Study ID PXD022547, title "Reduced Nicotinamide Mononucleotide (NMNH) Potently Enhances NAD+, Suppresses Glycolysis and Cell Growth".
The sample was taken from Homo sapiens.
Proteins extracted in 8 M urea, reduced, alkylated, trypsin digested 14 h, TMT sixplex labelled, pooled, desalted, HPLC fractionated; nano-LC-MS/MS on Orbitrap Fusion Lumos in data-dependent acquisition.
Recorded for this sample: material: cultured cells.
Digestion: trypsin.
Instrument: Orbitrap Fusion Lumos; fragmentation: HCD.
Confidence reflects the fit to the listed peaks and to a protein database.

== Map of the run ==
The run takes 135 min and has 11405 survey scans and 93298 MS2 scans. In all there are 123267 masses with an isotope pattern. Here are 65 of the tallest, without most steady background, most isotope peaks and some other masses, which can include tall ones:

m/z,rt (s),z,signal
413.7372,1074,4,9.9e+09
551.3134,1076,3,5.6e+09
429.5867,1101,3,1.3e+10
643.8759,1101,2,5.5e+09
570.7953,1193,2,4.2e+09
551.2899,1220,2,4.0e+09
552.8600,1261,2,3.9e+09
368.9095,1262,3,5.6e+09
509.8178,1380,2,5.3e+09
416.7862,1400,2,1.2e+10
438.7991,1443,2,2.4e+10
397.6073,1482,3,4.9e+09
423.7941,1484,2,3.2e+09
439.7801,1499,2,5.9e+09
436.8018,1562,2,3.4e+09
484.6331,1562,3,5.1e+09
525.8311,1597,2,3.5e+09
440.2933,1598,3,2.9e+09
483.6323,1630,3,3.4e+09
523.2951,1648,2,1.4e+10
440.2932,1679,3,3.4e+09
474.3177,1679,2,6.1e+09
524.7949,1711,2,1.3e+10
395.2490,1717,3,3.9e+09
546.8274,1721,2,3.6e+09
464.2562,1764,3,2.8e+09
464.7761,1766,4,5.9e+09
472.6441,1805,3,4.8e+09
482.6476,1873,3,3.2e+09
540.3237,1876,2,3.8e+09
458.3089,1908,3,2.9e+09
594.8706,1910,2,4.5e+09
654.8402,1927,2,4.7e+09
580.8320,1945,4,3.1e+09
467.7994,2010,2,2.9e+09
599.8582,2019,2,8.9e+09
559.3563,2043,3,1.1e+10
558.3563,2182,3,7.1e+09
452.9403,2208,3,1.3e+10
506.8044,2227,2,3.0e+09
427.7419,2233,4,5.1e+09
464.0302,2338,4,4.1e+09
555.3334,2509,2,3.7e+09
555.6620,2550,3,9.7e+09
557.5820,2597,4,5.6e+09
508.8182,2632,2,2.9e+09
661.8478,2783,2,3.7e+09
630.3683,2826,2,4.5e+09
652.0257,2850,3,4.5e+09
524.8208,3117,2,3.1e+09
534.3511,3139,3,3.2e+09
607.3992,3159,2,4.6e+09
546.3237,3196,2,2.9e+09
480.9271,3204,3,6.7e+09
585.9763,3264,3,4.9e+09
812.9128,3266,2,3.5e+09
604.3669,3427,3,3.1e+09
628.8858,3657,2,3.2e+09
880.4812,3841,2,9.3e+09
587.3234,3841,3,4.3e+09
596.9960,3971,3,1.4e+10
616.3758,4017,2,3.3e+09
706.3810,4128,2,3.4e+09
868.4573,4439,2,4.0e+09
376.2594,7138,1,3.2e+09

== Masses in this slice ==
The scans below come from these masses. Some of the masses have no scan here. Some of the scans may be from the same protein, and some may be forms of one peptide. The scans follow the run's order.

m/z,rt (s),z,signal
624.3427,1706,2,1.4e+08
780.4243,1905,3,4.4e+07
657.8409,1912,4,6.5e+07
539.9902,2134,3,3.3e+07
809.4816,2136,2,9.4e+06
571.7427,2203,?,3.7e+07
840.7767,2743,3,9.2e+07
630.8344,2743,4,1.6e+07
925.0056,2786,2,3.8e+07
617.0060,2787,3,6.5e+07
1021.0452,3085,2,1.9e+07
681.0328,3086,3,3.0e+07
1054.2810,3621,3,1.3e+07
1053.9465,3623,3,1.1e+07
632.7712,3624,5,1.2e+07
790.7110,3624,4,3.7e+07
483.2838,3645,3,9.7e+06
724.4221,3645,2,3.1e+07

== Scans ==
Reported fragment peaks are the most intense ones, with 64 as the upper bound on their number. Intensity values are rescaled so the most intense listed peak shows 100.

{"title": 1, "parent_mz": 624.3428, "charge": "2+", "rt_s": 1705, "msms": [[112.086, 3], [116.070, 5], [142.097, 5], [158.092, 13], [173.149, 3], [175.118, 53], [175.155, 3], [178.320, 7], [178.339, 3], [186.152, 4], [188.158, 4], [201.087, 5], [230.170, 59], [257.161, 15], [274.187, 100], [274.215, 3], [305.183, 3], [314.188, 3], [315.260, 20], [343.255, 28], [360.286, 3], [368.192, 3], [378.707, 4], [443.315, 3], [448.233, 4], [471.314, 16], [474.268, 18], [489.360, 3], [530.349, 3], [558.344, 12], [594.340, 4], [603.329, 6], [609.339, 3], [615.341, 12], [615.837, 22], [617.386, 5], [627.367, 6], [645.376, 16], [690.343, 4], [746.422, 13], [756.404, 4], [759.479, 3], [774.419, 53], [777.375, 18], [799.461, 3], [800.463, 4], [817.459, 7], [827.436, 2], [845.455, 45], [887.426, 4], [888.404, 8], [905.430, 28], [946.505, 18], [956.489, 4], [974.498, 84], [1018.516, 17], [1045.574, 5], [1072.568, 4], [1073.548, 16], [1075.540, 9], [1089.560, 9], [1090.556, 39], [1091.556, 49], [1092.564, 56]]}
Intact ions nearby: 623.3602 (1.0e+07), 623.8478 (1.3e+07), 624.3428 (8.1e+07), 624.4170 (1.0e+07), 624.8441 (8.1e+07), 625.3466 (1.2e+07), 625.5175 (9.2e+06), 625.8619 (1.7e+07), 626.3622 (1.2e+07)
Assigned peaks: 175.118 (y(1)), 274.187 (y(2)), 474.268 (y(4)), 690.343 (y(6)), 777.375 (y(7)), 905.430 (y(8)), 343.255 (b(1)), 471.314 (b(2)), 558.344 (b(3)), 645.376 (b(4)), 774.419 (b(5)), 845.455 (b(6)), 974.498 (b(7)), 158.092 (y(1)-17), 257.161 (y(2)-17), 887.426 (y(8)-18), 888.404 (y(8)-17), 627.367 (b(4)-18), 756.404 (b(5)-18), 956.489 (b(7)-18), 315.260 (a(1)), 443.315 (a(2)), 530.349 (a(3)), 617.386 (a(4)), 746.422 (a(5)), 817.459 (a(6)), 946.505 (a(7)), 615.341 (precursor-18^2+), 201.087 (internal EA), 112.086 (immonium R-17), 230.170 (whole tag)
Candidate peptides: {"[+229.1629]-LQSSEAEVR": 0.99}
Source protein: Ribosome-binding protein 1 (RRBP1, Q9P2E9)

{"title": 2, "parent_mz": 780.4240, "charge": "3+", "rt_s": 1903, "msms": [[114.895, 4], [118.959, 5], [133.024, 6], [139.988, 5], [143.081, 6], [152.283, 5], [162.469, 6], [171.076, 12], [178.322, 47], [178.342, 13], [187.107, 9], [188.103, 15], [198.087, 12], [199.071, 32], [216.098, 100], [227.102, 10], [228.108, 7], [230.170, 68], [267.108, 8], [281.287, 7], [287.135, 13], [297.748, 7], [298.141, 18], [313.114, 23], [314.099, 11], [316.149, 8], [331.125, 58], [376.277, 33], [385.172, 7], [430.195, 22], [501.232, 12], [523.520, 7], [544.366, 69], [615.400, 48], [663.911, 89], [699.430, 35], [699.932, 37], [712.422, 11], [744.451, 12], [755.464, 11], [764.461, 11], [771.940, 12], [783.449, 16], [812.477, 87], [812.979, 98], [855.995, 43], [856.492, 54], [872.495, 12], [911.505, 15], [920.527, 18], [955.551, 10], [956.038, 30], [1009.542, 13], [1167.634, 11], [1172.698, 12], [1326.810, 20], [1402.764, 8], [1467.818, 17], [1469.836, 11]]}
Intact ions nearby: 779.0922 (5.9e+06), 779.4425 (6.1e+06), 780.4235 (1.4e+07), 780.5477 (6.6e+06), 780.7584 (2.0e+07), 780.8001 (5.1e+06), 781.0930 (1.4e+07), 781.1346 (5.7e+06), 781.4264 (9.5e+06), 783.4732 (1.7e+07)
Assigned peaks: 376.277 (y(1)), 544.366 (y(3)), 615.400 (y(4)), 744.451 (y(5)), 872.495 (y(6)), 1326.810 (y(8)), 663.911 (y(8)^2+), 699.430 (y(9)^2+), 812.477 (y(11)^2+), 855.995 (y(12)^2+), 955.551 (y(14)^2+), 216.098 (b(2)), 331.125 (b(3)), 430.195 (b(4)), 501.232 (b(5)), 911.505 (y(13)-17^2+), 198.087 (b(2)-18), 199.071 (b(2)-17), 313.114 (b(3)-18), 314.099 (b(3)-17), 188.103 (a(2)), 227.102 (internal PE), 287.135 (internal AQS), 298.141 (internal PEA), 316.149 (internal TDV), 385.172 (internal SPEA), 712.422 (internal PK[+229.1629]QE), 230.170 (whole tag), 699.932 (y(9)^2+ 13C), 812.979 (y(11)^2+ 13C), 856.492 (y(12)^2+ 13C)
Candidate peptides: {"NTDVAQSPEAPK[+229.1629]QEAPAK[+229.1629]": 0.99}
Source protein: Ribosome-binding protein 1 (RRBP1, Q9P2E9)

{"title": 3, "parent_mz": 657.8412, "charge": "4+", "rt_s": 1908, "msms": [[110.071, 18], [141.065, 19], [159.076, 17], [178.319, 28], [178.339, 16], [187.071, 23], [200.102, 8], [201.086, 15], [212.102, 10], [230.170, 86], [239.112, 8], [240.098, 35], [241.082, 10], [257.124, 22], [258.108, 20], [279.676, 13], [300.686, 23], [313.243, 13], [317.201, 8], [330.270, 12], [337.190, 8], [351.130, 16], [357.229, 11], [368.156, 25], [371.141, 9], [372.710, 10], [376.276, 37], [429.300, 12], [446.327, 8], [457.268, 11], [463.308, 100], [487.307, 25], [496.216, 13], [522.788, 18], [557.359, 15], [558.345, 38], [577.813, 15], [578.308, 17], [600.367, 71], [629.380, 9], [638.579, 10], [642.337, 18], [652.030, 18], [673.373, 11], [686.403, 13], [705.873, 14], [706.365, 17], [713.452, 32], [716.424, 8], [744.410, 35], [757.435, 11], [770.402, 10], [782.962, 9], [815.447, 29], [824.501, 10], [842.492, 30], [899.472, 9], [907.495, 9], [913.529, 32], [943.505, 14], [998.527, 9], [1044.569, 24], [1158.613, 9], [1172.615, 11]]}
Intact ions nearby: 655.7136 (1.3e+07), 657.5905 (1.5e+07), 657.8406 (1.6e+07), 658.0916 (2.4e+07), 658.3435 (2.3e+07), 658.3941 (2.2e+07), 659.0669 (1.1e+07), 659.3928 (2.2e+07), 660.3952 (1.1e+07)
Assigned peaks: 376.276 (y(1)), 463.308 (y(2)), 600.367 (y(3)), 300.686 (y(3)^2+), 713.452 (y(4)), 357.229 (y(4)^2+), 842.492 (y(5)), 913.529 (y(6)), 457.268 (y(6)^2+), 1044.569 (y(7)), 522.788 (y(7)^2+), 187.071 (b(2)), 258.108 (b(3)), 744.410 (b(5)), 372.710 (b(5)^2+), 815.447 (b(6)), 943.505 (b(7)), 577.813 (y(8)-18^2+), 578.308 (y(8)-17^2+), 642.337 (y(9)-17^2+), 705.873 (y(10)-18^2+), 706.365 (y(10)-17^2+), 240.098 (b(3)-18), 159.076 (a(2)), 200.102 (internal AQ), 201.086 (internal AE), 257.124 (internal QQ), 429.300 (internal K[+229.1629]A), 487.307 (internal EK[+229.1629]), 557.359 (internal K[+229.1629]AQ), 558.345 (internal AEK[+229.1629]), 629.380 (internal AEK[+229.1629]A), 673.373 (internal DAEK[+229.1629]), 686.403 (internal EK[+229.1629]AQ), 110.071 (immonium H), 230.170 (whole tag)
Candidate peptides: {"ADAEK[+229.1629]AQEQQQQMAELHSK[+229.1629]": 0.99}
Source protein: Ribosome-binding protein 1 (RRBP1, Q9P2E9)

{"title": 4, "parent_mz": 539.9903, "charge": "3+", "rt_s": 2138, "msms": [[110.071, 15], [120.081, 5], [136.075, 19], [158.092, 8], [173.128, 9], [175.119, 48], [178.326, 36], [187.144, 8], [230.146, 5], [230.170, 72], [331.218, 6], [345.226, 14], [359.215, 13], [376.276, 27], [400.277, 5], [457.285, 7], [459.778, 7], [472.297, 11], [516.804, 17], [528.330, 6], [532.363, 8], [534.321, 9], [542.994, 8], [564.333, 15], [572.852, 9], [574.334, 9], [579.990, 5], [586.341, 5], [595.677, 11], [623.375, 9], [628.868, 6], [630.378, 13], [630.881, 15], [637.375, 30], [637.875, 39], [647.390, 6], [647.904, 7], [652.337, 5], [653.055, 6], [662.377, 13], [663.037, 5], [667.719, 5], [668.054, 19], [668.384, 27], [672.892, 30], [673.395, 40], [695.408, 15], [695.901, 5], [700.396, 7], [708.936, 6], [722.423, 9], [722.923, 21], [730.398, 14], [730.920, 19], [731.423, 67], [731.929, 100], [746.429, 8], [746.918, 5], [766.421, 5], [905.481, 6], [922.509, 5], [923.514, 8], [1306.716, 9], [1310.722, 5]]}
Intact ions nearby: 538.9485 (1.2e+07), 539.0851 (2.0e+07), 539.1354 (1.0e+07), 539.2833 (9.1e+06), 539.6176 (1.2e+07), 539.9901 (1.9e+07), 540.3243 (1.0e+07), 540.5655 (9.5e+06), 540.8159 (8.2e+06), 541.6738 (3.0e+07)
Assigned peaks: 175.119 (y(1)), 345.226 (y(3)), 459.778 (y(6)^2+), 630.378 (y(9)^2+), 359.215 (b(1)), 472.297 (b(2)), 700.396 (b(4)), 572.852 (b(6)^2+), 637.375 (b(7)^2+), 672.892 (b(8)^2+), 722.423 (b(9)^2+), 158.092 (y(1)-17), 564.333 (b(6)-17^2+), 628.868 (b(7)-17^2+), 331.218 (a(1)), 534.321 (precursor-17^3+), 230.170 (whole tag), 630.881 (y(9)^2+ 13C), 637.875 (b(7)^2+ 13C), 673.395 (b(8)^2+ 13C)
Candidate peptides: {"[+229.1629]-ELVEK[+229.1629]SEAVR": 0.99}
Source protein: Ribosome-binding protein 1 (RRBP1, Q9P2E9)

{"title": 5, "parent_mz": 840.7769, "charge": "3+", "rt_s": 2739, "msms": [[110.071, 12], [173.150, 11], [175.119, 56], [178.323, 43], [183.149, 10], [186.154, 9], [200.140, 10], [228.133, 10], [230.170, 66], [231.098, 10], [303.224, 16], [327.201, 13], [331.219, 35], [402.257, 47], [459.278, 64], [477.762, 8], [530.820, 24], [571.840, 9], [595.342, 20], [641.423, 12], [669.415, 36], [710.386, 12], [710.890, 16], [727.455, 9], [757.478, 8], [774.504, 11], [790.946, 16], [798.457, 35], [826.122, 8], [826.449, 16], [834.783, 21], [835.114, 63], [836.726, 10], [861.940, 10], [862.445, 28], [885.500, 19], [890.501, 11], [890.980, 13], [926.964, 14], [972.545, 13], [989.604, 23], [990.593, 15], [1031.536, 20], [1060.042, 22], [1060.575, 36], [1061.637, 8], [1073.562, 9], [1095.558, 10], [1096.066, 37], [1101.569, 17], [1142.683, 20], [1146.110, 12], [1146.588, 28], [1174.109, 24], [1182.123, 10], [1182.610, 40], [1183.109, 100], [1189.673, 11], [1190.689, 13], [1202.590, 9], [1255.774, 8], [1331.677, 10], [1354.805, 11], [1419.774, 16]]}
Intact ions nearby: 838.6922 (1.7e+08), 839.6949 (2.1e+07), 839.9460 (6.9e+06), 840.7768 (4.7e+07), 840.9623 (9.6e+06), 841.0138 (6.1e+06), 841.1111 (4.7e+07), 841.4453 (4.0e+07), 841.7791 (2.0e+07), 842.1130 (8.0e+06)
Assigned peaks: 175.119 (y(1)), 774.504 (y(4)), 989.604 (y(6)), 530.820 (y(7)^2+), 1189.673 (y(8)), 595.342 (y(8)^2+), 1419.774 (y(10)), 710.386 (y(10)^2+), 861.940 (y(13)^2+), 1031.536 (y(16)^2+), 1060.042 (y(17)^2+), 1095.558 (y(18)^2+), 331.219 (b(1)), 402.257 (b(2)), 459.278 (b(3)), 669.415 (b(5)), 798.457 (b(6)), 885.500 (b(7)), 1101.569 (b(9)), 757.478 (y(4)-17), 303.224 (a(1)), 641.423 (a(5)), 834.783 (precursor-18^3+), 835.114 (precursor-17^3+), 231.098 (internal ET), 230.170 (whole tag), 710.890 (y(10)^2+ 13C)
Candidate peptides: {"[+229.1629]-TAGPLESSETEEASQLK[+229.1629]ER": 0.99}
Source protein: Ribosome-binding protein 1 (RRBP1, Q9P2E9)

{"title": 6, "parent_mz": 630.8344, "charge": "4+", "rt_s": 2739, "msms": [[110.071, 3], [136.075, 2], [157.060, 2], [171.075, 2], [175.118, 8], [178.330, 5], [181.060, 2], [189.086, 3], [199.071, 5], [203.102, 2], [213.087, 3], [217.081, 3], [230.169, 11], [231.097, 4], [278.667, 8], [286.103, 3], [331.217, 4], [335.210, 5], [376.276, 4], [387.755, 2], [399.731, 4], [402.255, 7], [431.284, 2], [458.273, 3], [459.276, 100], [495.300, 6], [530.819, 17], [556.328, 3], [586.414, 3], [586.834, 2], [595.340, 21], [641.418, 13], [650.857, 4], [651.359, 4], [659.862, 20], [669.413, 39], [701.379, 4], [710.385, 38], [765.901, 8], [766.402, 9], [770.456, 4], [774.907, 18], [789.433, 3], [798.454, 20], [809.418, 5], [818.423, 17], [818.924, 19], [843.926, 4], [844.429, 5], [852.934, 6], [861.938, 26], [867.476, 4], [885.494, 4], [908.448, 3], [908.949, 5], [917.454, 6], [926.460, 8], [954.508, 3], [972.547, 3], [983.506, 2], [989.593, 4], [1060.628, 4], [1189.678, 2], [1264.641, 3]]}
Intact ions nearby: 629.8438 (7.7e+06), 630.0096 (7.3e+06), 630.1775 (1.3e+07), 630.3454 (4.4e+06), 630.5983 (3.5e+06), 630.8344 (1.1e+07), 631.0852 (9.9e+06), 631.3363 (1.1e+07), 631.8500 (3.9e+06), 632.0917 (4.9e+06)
Same neutral mass as scan 5, in a different charge state and at about the same time. Shared peaks include that scan's b(7), y(1), y(6), y(7)^2+, y(8), y(8)^2+, y(10)^2+ and y(13)^2+.
Assigned peaks: 175.118 (y(1)), 387.755 (y(4)^2+), 989.593 (y(6)), 495.300 (y(6)^2+), 1060.628 (y(7)), 530.819 (y(7)^2+), 1189.678 (y(8)), 595.340 (y(8)^2+), 659.862 (y(9)^2+), 710.385 (y(10)^2+), 774.907 (y(11)^2+), 818.423 (y(12)^2+), 861.938 (y(13)^2+), 926.460 (y(14)^2+), 331.217 (b(1)), 402.255 (b(2)), 459.276 (b(3)), 556.328 (b(4)), 669.413 (b(5)), 798.454 (b(6)), 885.494 (b(7)), 650.857 (y(9)-18^2+), 701.379 (y(10)-18^2+), 765.901 (y(11)-18^2+), 809.418 (y(12)-18^2+), 852.934 (y(13)-18^2+), 917.454 (y(14)-18^2+), 867.476 (b(7)-18), 954.508 (b(8)-18), 431.284 (a(3)), 641.418 (a(5)), 770.456 (a(6)), 189.086 (internal ES-28), 199.071 (internal ES-18), 203.102 (internal ET-28), 213.087 (internal ET-18), 217.081 (internal ES), 231.097 (internal ET), 230.169 (whole tag), 651.359 (y(9)-18^2+ 13C), 766.402 (y(11)-18^2+ 13C), 818.924 (y(12)^2+ 13C)
Candidate peptides: {"[+229.1629]-TAGPLESSETEEASQLK[+229.1629]ER": 0.99}
Source protein: Ribosome-binding protein 1 (RRBP1, Q9P2E9)

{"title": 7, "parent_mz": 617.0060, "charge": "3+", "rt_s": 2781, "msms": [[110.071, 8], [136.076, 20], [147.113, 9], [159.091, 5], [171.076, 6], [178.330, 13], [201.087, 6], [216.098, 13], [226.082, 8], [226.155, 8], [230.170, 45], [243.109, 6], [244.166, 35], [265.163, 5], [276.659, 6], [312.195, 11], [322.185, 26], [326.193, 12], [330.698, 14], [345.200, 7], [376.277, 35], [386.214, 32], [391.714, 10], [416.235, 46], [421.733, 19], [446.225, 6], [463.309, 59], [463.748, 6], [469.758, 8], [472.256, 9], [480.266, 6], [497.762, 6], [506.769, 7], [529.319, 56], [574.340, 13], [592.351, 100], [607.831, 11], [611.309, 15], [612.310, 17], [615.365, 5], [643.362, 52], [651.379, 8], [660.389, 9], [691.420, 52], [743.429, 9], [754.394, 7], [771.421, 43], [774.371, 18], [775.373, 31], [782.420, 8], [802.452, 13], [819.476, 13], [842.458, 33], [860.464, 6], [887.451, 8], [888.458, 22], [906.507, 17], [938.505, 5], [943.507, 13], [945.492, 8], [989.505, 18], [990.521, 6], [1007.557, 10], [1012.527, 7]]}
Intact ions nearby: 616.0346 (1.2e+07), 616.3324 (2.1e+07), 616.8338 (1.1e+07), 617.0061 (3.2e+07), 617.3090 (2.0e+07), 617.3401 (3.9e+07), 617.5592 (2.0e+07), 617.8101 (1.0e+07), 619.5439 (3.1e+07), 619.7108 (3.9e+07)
Assigned peaks: 376.277 (y(1)), 463.309 (y(2)), 592.351 (y(3)), 691.420 (y(4)), 819.476 (y(5)), 906.507 (y(6)), 1007.557 (y(7)), 345.200 (b(1)), 416.235 (b(2)), 529.319 (b(3)), 643.362 (b(4)), 771.421 (b(5)), 842.458 (b(6)), 943.507 (b(7)), 574.340 (y(3)-18), 802.452 (y(5)-17), 754.394 (b(5)-17), 1012.527 (b(8)-18), 615.365 (a(4)), 743.429 (a(5)), 216.098 (internal SQ), 243.109 (internal NQ), 230.170 (whole tag)
Candidate peptides: {"[+229.1629]-DALNQATSQVESK[+229.1629]": 0.99}
Source protein: Ribosome-binding protein 1 (RRBP1, Q9P2E9)

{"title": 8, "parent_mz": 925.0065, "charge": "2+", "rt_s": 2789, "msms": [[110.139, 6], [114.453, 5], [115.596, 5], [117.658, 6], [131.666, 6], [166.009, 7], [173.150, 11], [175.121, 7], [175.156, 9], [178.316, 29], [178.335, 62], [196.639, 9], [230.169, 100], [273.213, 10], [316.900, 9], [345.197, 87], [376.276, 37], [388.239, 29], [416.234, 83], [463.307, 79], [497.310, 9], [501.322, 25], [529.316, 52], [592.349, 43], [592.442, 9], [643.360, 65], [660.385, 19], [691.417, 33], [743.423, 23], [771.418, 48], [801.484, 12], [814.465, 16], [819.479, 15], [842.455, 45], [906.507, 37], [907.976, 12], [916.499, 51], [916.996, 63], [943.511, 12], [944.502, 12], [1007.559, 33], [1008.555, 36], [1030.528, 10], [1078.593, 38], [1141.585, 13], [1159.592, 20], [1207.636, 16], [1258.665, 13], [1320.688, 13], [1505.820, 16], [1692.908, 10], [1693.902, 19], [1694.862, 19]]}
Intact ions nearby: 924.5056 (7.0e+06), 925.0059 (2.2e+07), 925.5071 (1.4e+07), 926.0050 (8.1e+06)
Same neutral mass as scan 7, at another charge and at about the same time. The peaks in common include scan 7's b(7), y(1), y(2), y(3), y(4), y(5), y(6) and y(7).
Assigned peaks: 376.276 (y(1)), 463.307 (y(2)), 592.349 (y(3)), 691.417 (y(4)), 819.479 (y(5)), 906.507 (y(6)), 1007.559 (y(7)), 1078.593 (y(8)), 1320.688 (y(10)), 345.197 (b(1)), 416.234 (b(2)), 529.316 (b(3)), 643.360 (b(4)), 771.418 (b(5)), 842.455 (b(6)), 943.511 (b(7)), 1030.528 (b(8)), 388.239 (a(2)), 501.322 (a(3)), 743.423 (a(5)), 814.465 (a(6)), 916.499 (precursor-17^2+), 230.169 (whole tag), 916.996 (precursor-17^2+ 13C), 1008.555 (y(7) 13C)
Candidate peptides: {"[+229.1629]-DALNQATSQVESK[+229.1629]": 0.99}
Source protein: Ribosome-binding protein 1 (RRBP1, Q9P2E9)

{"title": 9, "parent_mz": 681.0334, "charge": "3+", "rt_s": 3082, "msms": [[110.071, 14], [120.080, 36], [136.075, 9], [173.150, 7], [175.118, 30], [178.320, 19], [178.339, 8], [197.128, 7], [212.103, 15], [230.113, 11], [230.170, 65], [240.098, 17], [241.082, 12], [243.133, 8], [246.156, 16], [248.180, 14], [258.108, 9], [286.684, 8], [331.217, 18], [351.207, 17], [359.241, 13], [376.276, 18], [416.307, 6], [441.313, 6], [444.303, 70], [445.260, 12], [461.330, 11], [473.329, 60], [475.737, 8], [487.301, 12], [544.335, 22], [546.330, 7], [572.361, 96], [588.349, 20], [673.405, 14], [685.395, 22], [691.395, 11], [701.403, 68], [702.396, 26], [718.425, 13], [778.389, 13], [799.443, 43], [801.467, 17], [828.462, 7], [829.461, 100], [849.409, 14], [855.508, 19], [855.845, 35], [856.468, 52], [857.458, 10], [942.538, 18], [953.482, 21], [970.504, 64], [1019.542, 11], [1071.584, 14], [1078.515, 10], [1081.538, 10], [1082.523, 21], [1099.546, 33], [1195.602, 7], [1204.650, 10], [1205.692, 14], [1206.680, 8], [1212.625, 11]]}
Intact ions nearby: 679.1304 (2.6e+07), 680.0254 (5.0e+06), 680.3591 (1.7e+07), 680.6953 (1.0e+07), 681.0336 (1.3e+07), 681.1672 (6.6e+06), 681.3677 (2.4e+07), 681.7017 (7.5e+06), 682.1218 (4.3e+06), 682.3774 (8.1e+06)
Assigned peaks: 175.118 (y(1)), 246.156 (y(2)), 359.241 (y(3)), 487.301 (y(4)), 588.349 (y(5)), 702.396 (y(6)), 799.443 (y(7)), 856.468 (y(8)), 970.504 (y(9)), 1099.546 (y(10)), 1212.625 (y(11)), 331.217 (b(1)), 444.303 (b(2)), 572.361 (b(3)), 701.403 (b(4)), 829.461 (b(5)), 942.538 (b(6)), 1071.584 (b(7)), 953.482 (y(9)-17), 1081.538 (y(10)-18), 1082.523 (y(10)-17), 1195.602 (y(11)-17), 416.307 (a(2)), 673.405 (a(4)), 801.467 (a(5)), 212.103 (internal PN), 230.113 (internal TQ), 240.098 (internal QE-18), 243.133 (internal LE), 258.108 (internal QE), 230.170 (whole tag)
Candidate peptides: {"[+229.1629]-TLQEQLENGPNTQLAR": 0.99}
Source protein: Ribosome-binding protein 1 (RRBP1, Q9P2E9)

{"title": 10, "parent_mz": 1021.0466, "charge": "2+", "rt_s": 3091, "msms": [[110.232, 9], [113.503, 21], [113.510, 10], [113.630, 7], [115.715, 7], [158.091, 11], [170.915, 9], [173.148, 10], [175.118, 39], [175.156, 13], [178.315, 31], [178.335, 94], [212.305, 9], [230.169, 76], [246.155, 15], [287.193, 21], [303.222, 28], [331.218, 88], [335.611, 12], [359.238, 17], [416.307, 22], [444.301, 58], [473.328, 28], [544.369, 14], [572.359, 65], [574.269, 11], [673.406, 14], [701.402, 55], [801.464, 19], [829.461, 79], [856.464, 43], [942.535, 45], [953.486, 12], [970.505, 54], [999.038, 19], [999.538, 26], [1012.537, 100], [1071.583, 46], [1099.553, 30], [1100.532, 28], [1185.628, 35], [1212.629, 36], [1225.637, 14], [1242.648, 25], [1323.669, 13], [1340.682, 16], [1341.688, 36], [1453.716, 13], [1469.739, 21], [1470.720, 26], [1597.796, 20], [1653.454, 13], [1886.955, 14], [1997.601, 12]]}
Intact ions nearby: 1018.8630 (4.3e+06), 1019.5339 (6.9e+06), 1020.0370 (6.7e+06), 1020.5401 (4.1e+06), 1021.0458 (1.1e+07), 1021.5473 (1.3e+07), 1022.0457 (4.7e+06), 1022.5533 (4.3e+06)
Same neutral mass as scan 9, at another charge and at about the same time. Recurring here: scan 9's b(7), y(1), y(2), y(3), y(8), y(9), y(10) and y(11).
Assigned peaks: 175.118 (y(1)), 246.155 (y(2)), 359.238 (y(3)), 856.464 (y(8)), 970.505 (y(9)), 1099.553 (y(10)), 1212.629 (y(11)), 1340.682 (y(12)), 1469.739 (y(13)), 1597.796 (y(14)), 331.218 (b(1)), 444.301 (b(2)), 572.359 (b(3)), 701.402 (b(4)), 829.461 (b(5)), 942.535 (b(6)), 1071.583 (b(7)), 1185.628 (b(8)), 1242.648 (b(9)), 158.091 (y(1)-17), 953.486 (y(9)-17), 1323.669 (y(12)-17), 303.222 (a(1)), 416.307 (a(2)), 544.369 (a(3)), 673.406 (a(4)), 801.464 (a(5)), 1012.537 (precursor-17^2+), 230.169 (whole tag)
Candidate peptides: {"[+229.1629]-TLQEQLENGPNTQLAR": 0.99}
Source protein: Ribosome-binding protein 1 (RRBP1, Q9P2E9)

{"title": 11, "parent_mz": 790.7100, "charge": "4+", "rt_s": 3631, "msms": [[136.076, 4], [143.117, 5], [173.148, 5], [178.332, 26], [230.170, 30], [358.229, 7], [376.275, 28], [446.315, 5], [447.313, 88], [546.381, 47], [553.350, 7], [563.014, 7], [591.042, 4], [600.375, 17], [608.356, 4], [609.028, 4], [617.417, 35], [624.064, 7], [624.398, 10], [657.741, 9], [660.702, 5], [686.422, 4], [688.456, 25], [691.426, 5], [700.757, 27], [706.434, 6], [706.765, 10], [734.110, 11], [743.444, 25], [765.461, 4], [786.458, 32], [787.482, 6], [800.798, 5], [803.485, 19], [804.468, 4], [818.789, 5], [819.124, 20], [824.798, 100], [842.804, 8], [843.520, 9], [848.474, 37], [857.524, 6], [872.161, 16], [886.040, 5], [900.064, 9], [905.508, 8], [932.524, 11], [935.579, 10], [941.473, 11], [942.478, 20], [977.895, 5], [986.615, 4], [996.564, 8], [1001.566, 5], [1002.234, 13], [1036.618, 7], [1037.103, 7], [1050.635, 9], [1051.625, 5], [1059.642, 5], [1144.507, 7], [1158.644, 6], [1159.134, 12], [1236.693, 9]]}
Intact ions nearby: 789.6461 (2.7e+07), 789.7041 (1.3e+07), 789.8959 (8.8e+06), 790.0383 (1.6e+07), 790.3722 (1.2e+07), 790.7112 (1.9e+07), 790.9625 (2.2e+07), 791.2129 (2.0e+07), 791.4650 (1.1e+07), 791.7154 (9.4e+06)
Assigned peaks: 376.275 (y(1)), 447.313 (y(2)), 546.381 (y(3)), 617.417 (y(4)), 688.456 (y(5)), 803.485 (y(6)), 932.524 (y(7)), 358.229 (b(1)), 608.356 (b(6)^2+), 843.520 (b(8)^2+), 900.064 (b(9)^2+), 600.375 (b(9)^3+), 935.579 (b(10)^2+), 624.064 (b(10)^3+), 657.741 (b(11)^3+), 1050.635 (b(12)^2+), 700.757 (b(12)^3+), 743.444 (b(13)^3+), 786.458 (b(14)^3+), 1236.693 (b(15)^2+), 824.798 (b(15)^3+), 848.474 (b(16)^3+), 872.161 (b(17)^3+), 230.170 (whole tag), 624.398 (b(10)^3+ 13C)
Candidate peptides: {"[+229.1629]-QLEEK[+229.1629]EK[+229.1629]LLATEQEDAAVAK[+229.1629]": 0.99}
Source protein: Ribosome-binding protein 1 (RRBP1, Q9P2E9)

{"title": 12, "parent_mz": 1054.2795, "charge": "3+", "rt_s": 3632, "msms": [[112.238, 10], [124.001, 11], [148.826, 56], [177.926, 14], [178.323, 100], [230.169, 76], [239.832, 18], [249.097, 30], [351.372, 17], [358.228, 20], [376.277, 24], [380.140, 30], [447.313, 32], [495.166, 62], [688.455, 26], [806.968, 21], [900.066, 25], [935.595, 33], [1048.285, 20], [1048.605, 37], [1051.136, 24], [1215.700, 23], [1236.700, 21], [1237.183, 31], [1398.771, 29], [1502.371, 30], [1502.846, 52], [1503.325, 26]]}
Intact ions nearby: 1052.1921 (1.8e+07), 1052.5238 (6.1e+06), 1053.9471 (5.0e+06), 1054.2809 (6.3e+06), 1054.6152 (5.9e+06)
Assigned peaks: 376.277 (y(1)), 447.313 (y(2)), 688.455 (y(5)), 358.228 (b(1)), 1215.700 (b(6)), 900.066 (b(9)^2+), 935.595 (b(10)^2+), 1236.700 (b(15)^2+), 1048.285 (precursor-17^3+), 230.169 (whole tag)
Candidate peptides: {"[+229.1629]-QLEEK[+229.1629]EK[+229.1629]LLATEQEDAAVAK[+229.1629] at M+1": 0.90}
Source protein: Ribosome-binding protein 1 (RRBP1, Q9P2E9)

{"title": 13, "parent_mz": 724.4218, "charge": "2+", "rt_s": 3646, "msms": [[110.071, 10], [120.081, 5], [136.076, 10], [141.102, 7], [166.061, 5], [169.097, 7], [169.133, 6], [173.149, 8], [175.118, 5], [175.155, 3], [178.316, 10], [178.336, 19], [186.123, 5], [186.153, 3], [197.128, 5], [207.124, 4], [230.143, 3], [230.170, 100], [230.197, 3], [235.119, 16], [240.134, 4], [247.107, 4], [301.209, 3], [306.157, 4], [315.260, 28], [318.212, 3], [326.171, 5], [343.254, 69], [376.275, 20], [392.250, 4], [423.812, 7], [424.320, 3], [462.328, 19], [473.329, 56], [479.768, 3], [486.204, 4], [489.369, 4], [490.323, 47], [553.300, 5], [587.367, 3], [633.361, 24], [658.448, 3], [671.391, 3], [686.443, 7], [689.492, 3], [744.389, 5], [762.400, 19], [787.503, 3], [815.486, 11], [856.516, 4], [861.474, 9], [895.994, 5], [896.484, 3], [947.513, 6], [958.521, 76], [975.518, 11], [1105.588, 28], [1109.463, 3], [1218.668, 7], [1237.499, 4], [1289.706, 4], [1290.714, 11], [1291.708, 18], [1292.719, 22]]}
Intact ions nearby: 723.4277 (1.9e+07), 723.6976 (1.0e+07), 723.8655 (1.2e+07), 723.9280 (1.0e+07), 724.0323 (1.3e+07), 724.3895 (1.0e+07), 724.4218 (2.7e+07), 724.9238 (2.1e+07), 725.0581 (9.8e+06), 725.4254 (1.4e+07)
Assigned peaks: 376.275 (y(1)), 473.329 (y(2)), 633.361 (y(3)), 762.400 (y(4)), 861.474 (y(5)), 958.521 (y(6)), 479.768 (y(6)^2+), 1105.588 (y(7)), 553.300 (y(7)^2+), 343.254 (b(1)), 490.323 (b(2)), 686.443 (b(4)), 815.486 (b(5)), 975.518 (b(6)), 744.389 (y(4)-18), 315.260 (a(1)), 462.328 (a(2)), 658.448 (a(4)), 169.133 (internal PV-28), 197.128 (internal PV), 326.171 (internal PVE), 486.204 (internal PVEC[+57.0215]), 120.081 (immonium F), 230.170 (whole tag)
Candidate peptides: {"[+229.1629]-LFPVEC[+57.0215]PK[+229.1629]": 0.99}
Source protein: Peptidylprolyl isomerase domain and WD repeat-containing protein 1 (PPWD1, Q96BP3)

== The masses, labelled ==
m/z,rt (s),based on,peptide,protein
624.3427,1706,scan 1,[+229.1629]-LQSSEAEVR,RRBP1
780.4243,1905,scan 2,NTDVAQSPEAPK[+229.1629]QEAPAK[+229.1629],RRBP1
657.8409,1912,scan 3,ADAEK[+229.1629]AQEQQQQMAELHSK[+229.1629],RRBP1
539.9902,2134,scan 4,[+229.1629]-ELVEK[+229.1629]SEAVR,RRBP1
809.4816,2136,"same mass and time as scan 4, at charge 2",[+229.1629]-ELVEK[+229.1629]SEAVR,RRBP1
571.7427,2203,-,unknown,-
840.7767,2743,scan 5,[+229.1629]-TAGPLESSETEEASQLK[+229.1629]ER,RRBP1
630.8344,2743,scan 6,[+229.1629]-TAGPLESSETEEASQLK[+229.1629]ER,RRBP1
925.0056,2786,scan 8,[+229.1629]-DALNQATSQVESK[+229.1629],RRBP1
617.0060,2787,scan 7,[+229.1629]-DALNQATSQVESK[+229.1629],RRBP1
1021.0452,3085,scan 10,[+229.1629]-TLQEQLENGPNTQLAR,RRBP1
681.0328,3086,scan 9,[+229.1629]-TLQEQLENGPNTQLAR,RRBP1
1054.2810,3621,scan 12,[+229.1629]-QLEEK[+229.1629]EK[+229.1629]LLATEQEDAAVAK[+229.1629] at M+1,RRBP1
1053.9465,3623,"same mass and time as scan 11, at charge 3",[+229.1629]-QLEEK[+229.1629]EK[+229.1629]LLATEQEDAAVAK[+229.1629],RRBP1
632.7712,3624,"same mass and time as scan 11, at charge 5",[+229.1629]-QLEEK[+229.1629]EK[+229.1629]LLATEQEDAAVAK[+229.1629],RRBP1
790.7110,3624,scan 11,[+229.1629]-QLEEK[+229.1629]EK[+229.1629]LLATEQEDAAVAK[+229.1629],RRBP1
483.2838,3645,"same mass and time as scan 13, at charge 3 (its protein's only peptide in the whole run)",[+229.1629]-LFPVEC[+57.0215]PK[+229.1629],PPWD1 (rests on one peptide)
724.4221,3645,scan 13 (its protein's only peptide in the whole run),[+229.1629]-LFPVEC[+57.0215]PK[+229.1629],PPWD1 (rests on one peptide)

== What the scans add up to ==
- Scans 1, 2, 3, 4, 5, 6, 7, 8, 9, 10, 11 and 12: 8 peptides of Ribosome-binding protein 1 (RRBP1, Q9P2E9). These scans cover residues 609-626, 701-720, 782-797, 807-819, 837-846, 903-930 and 1334-1352 of its 1410 residues.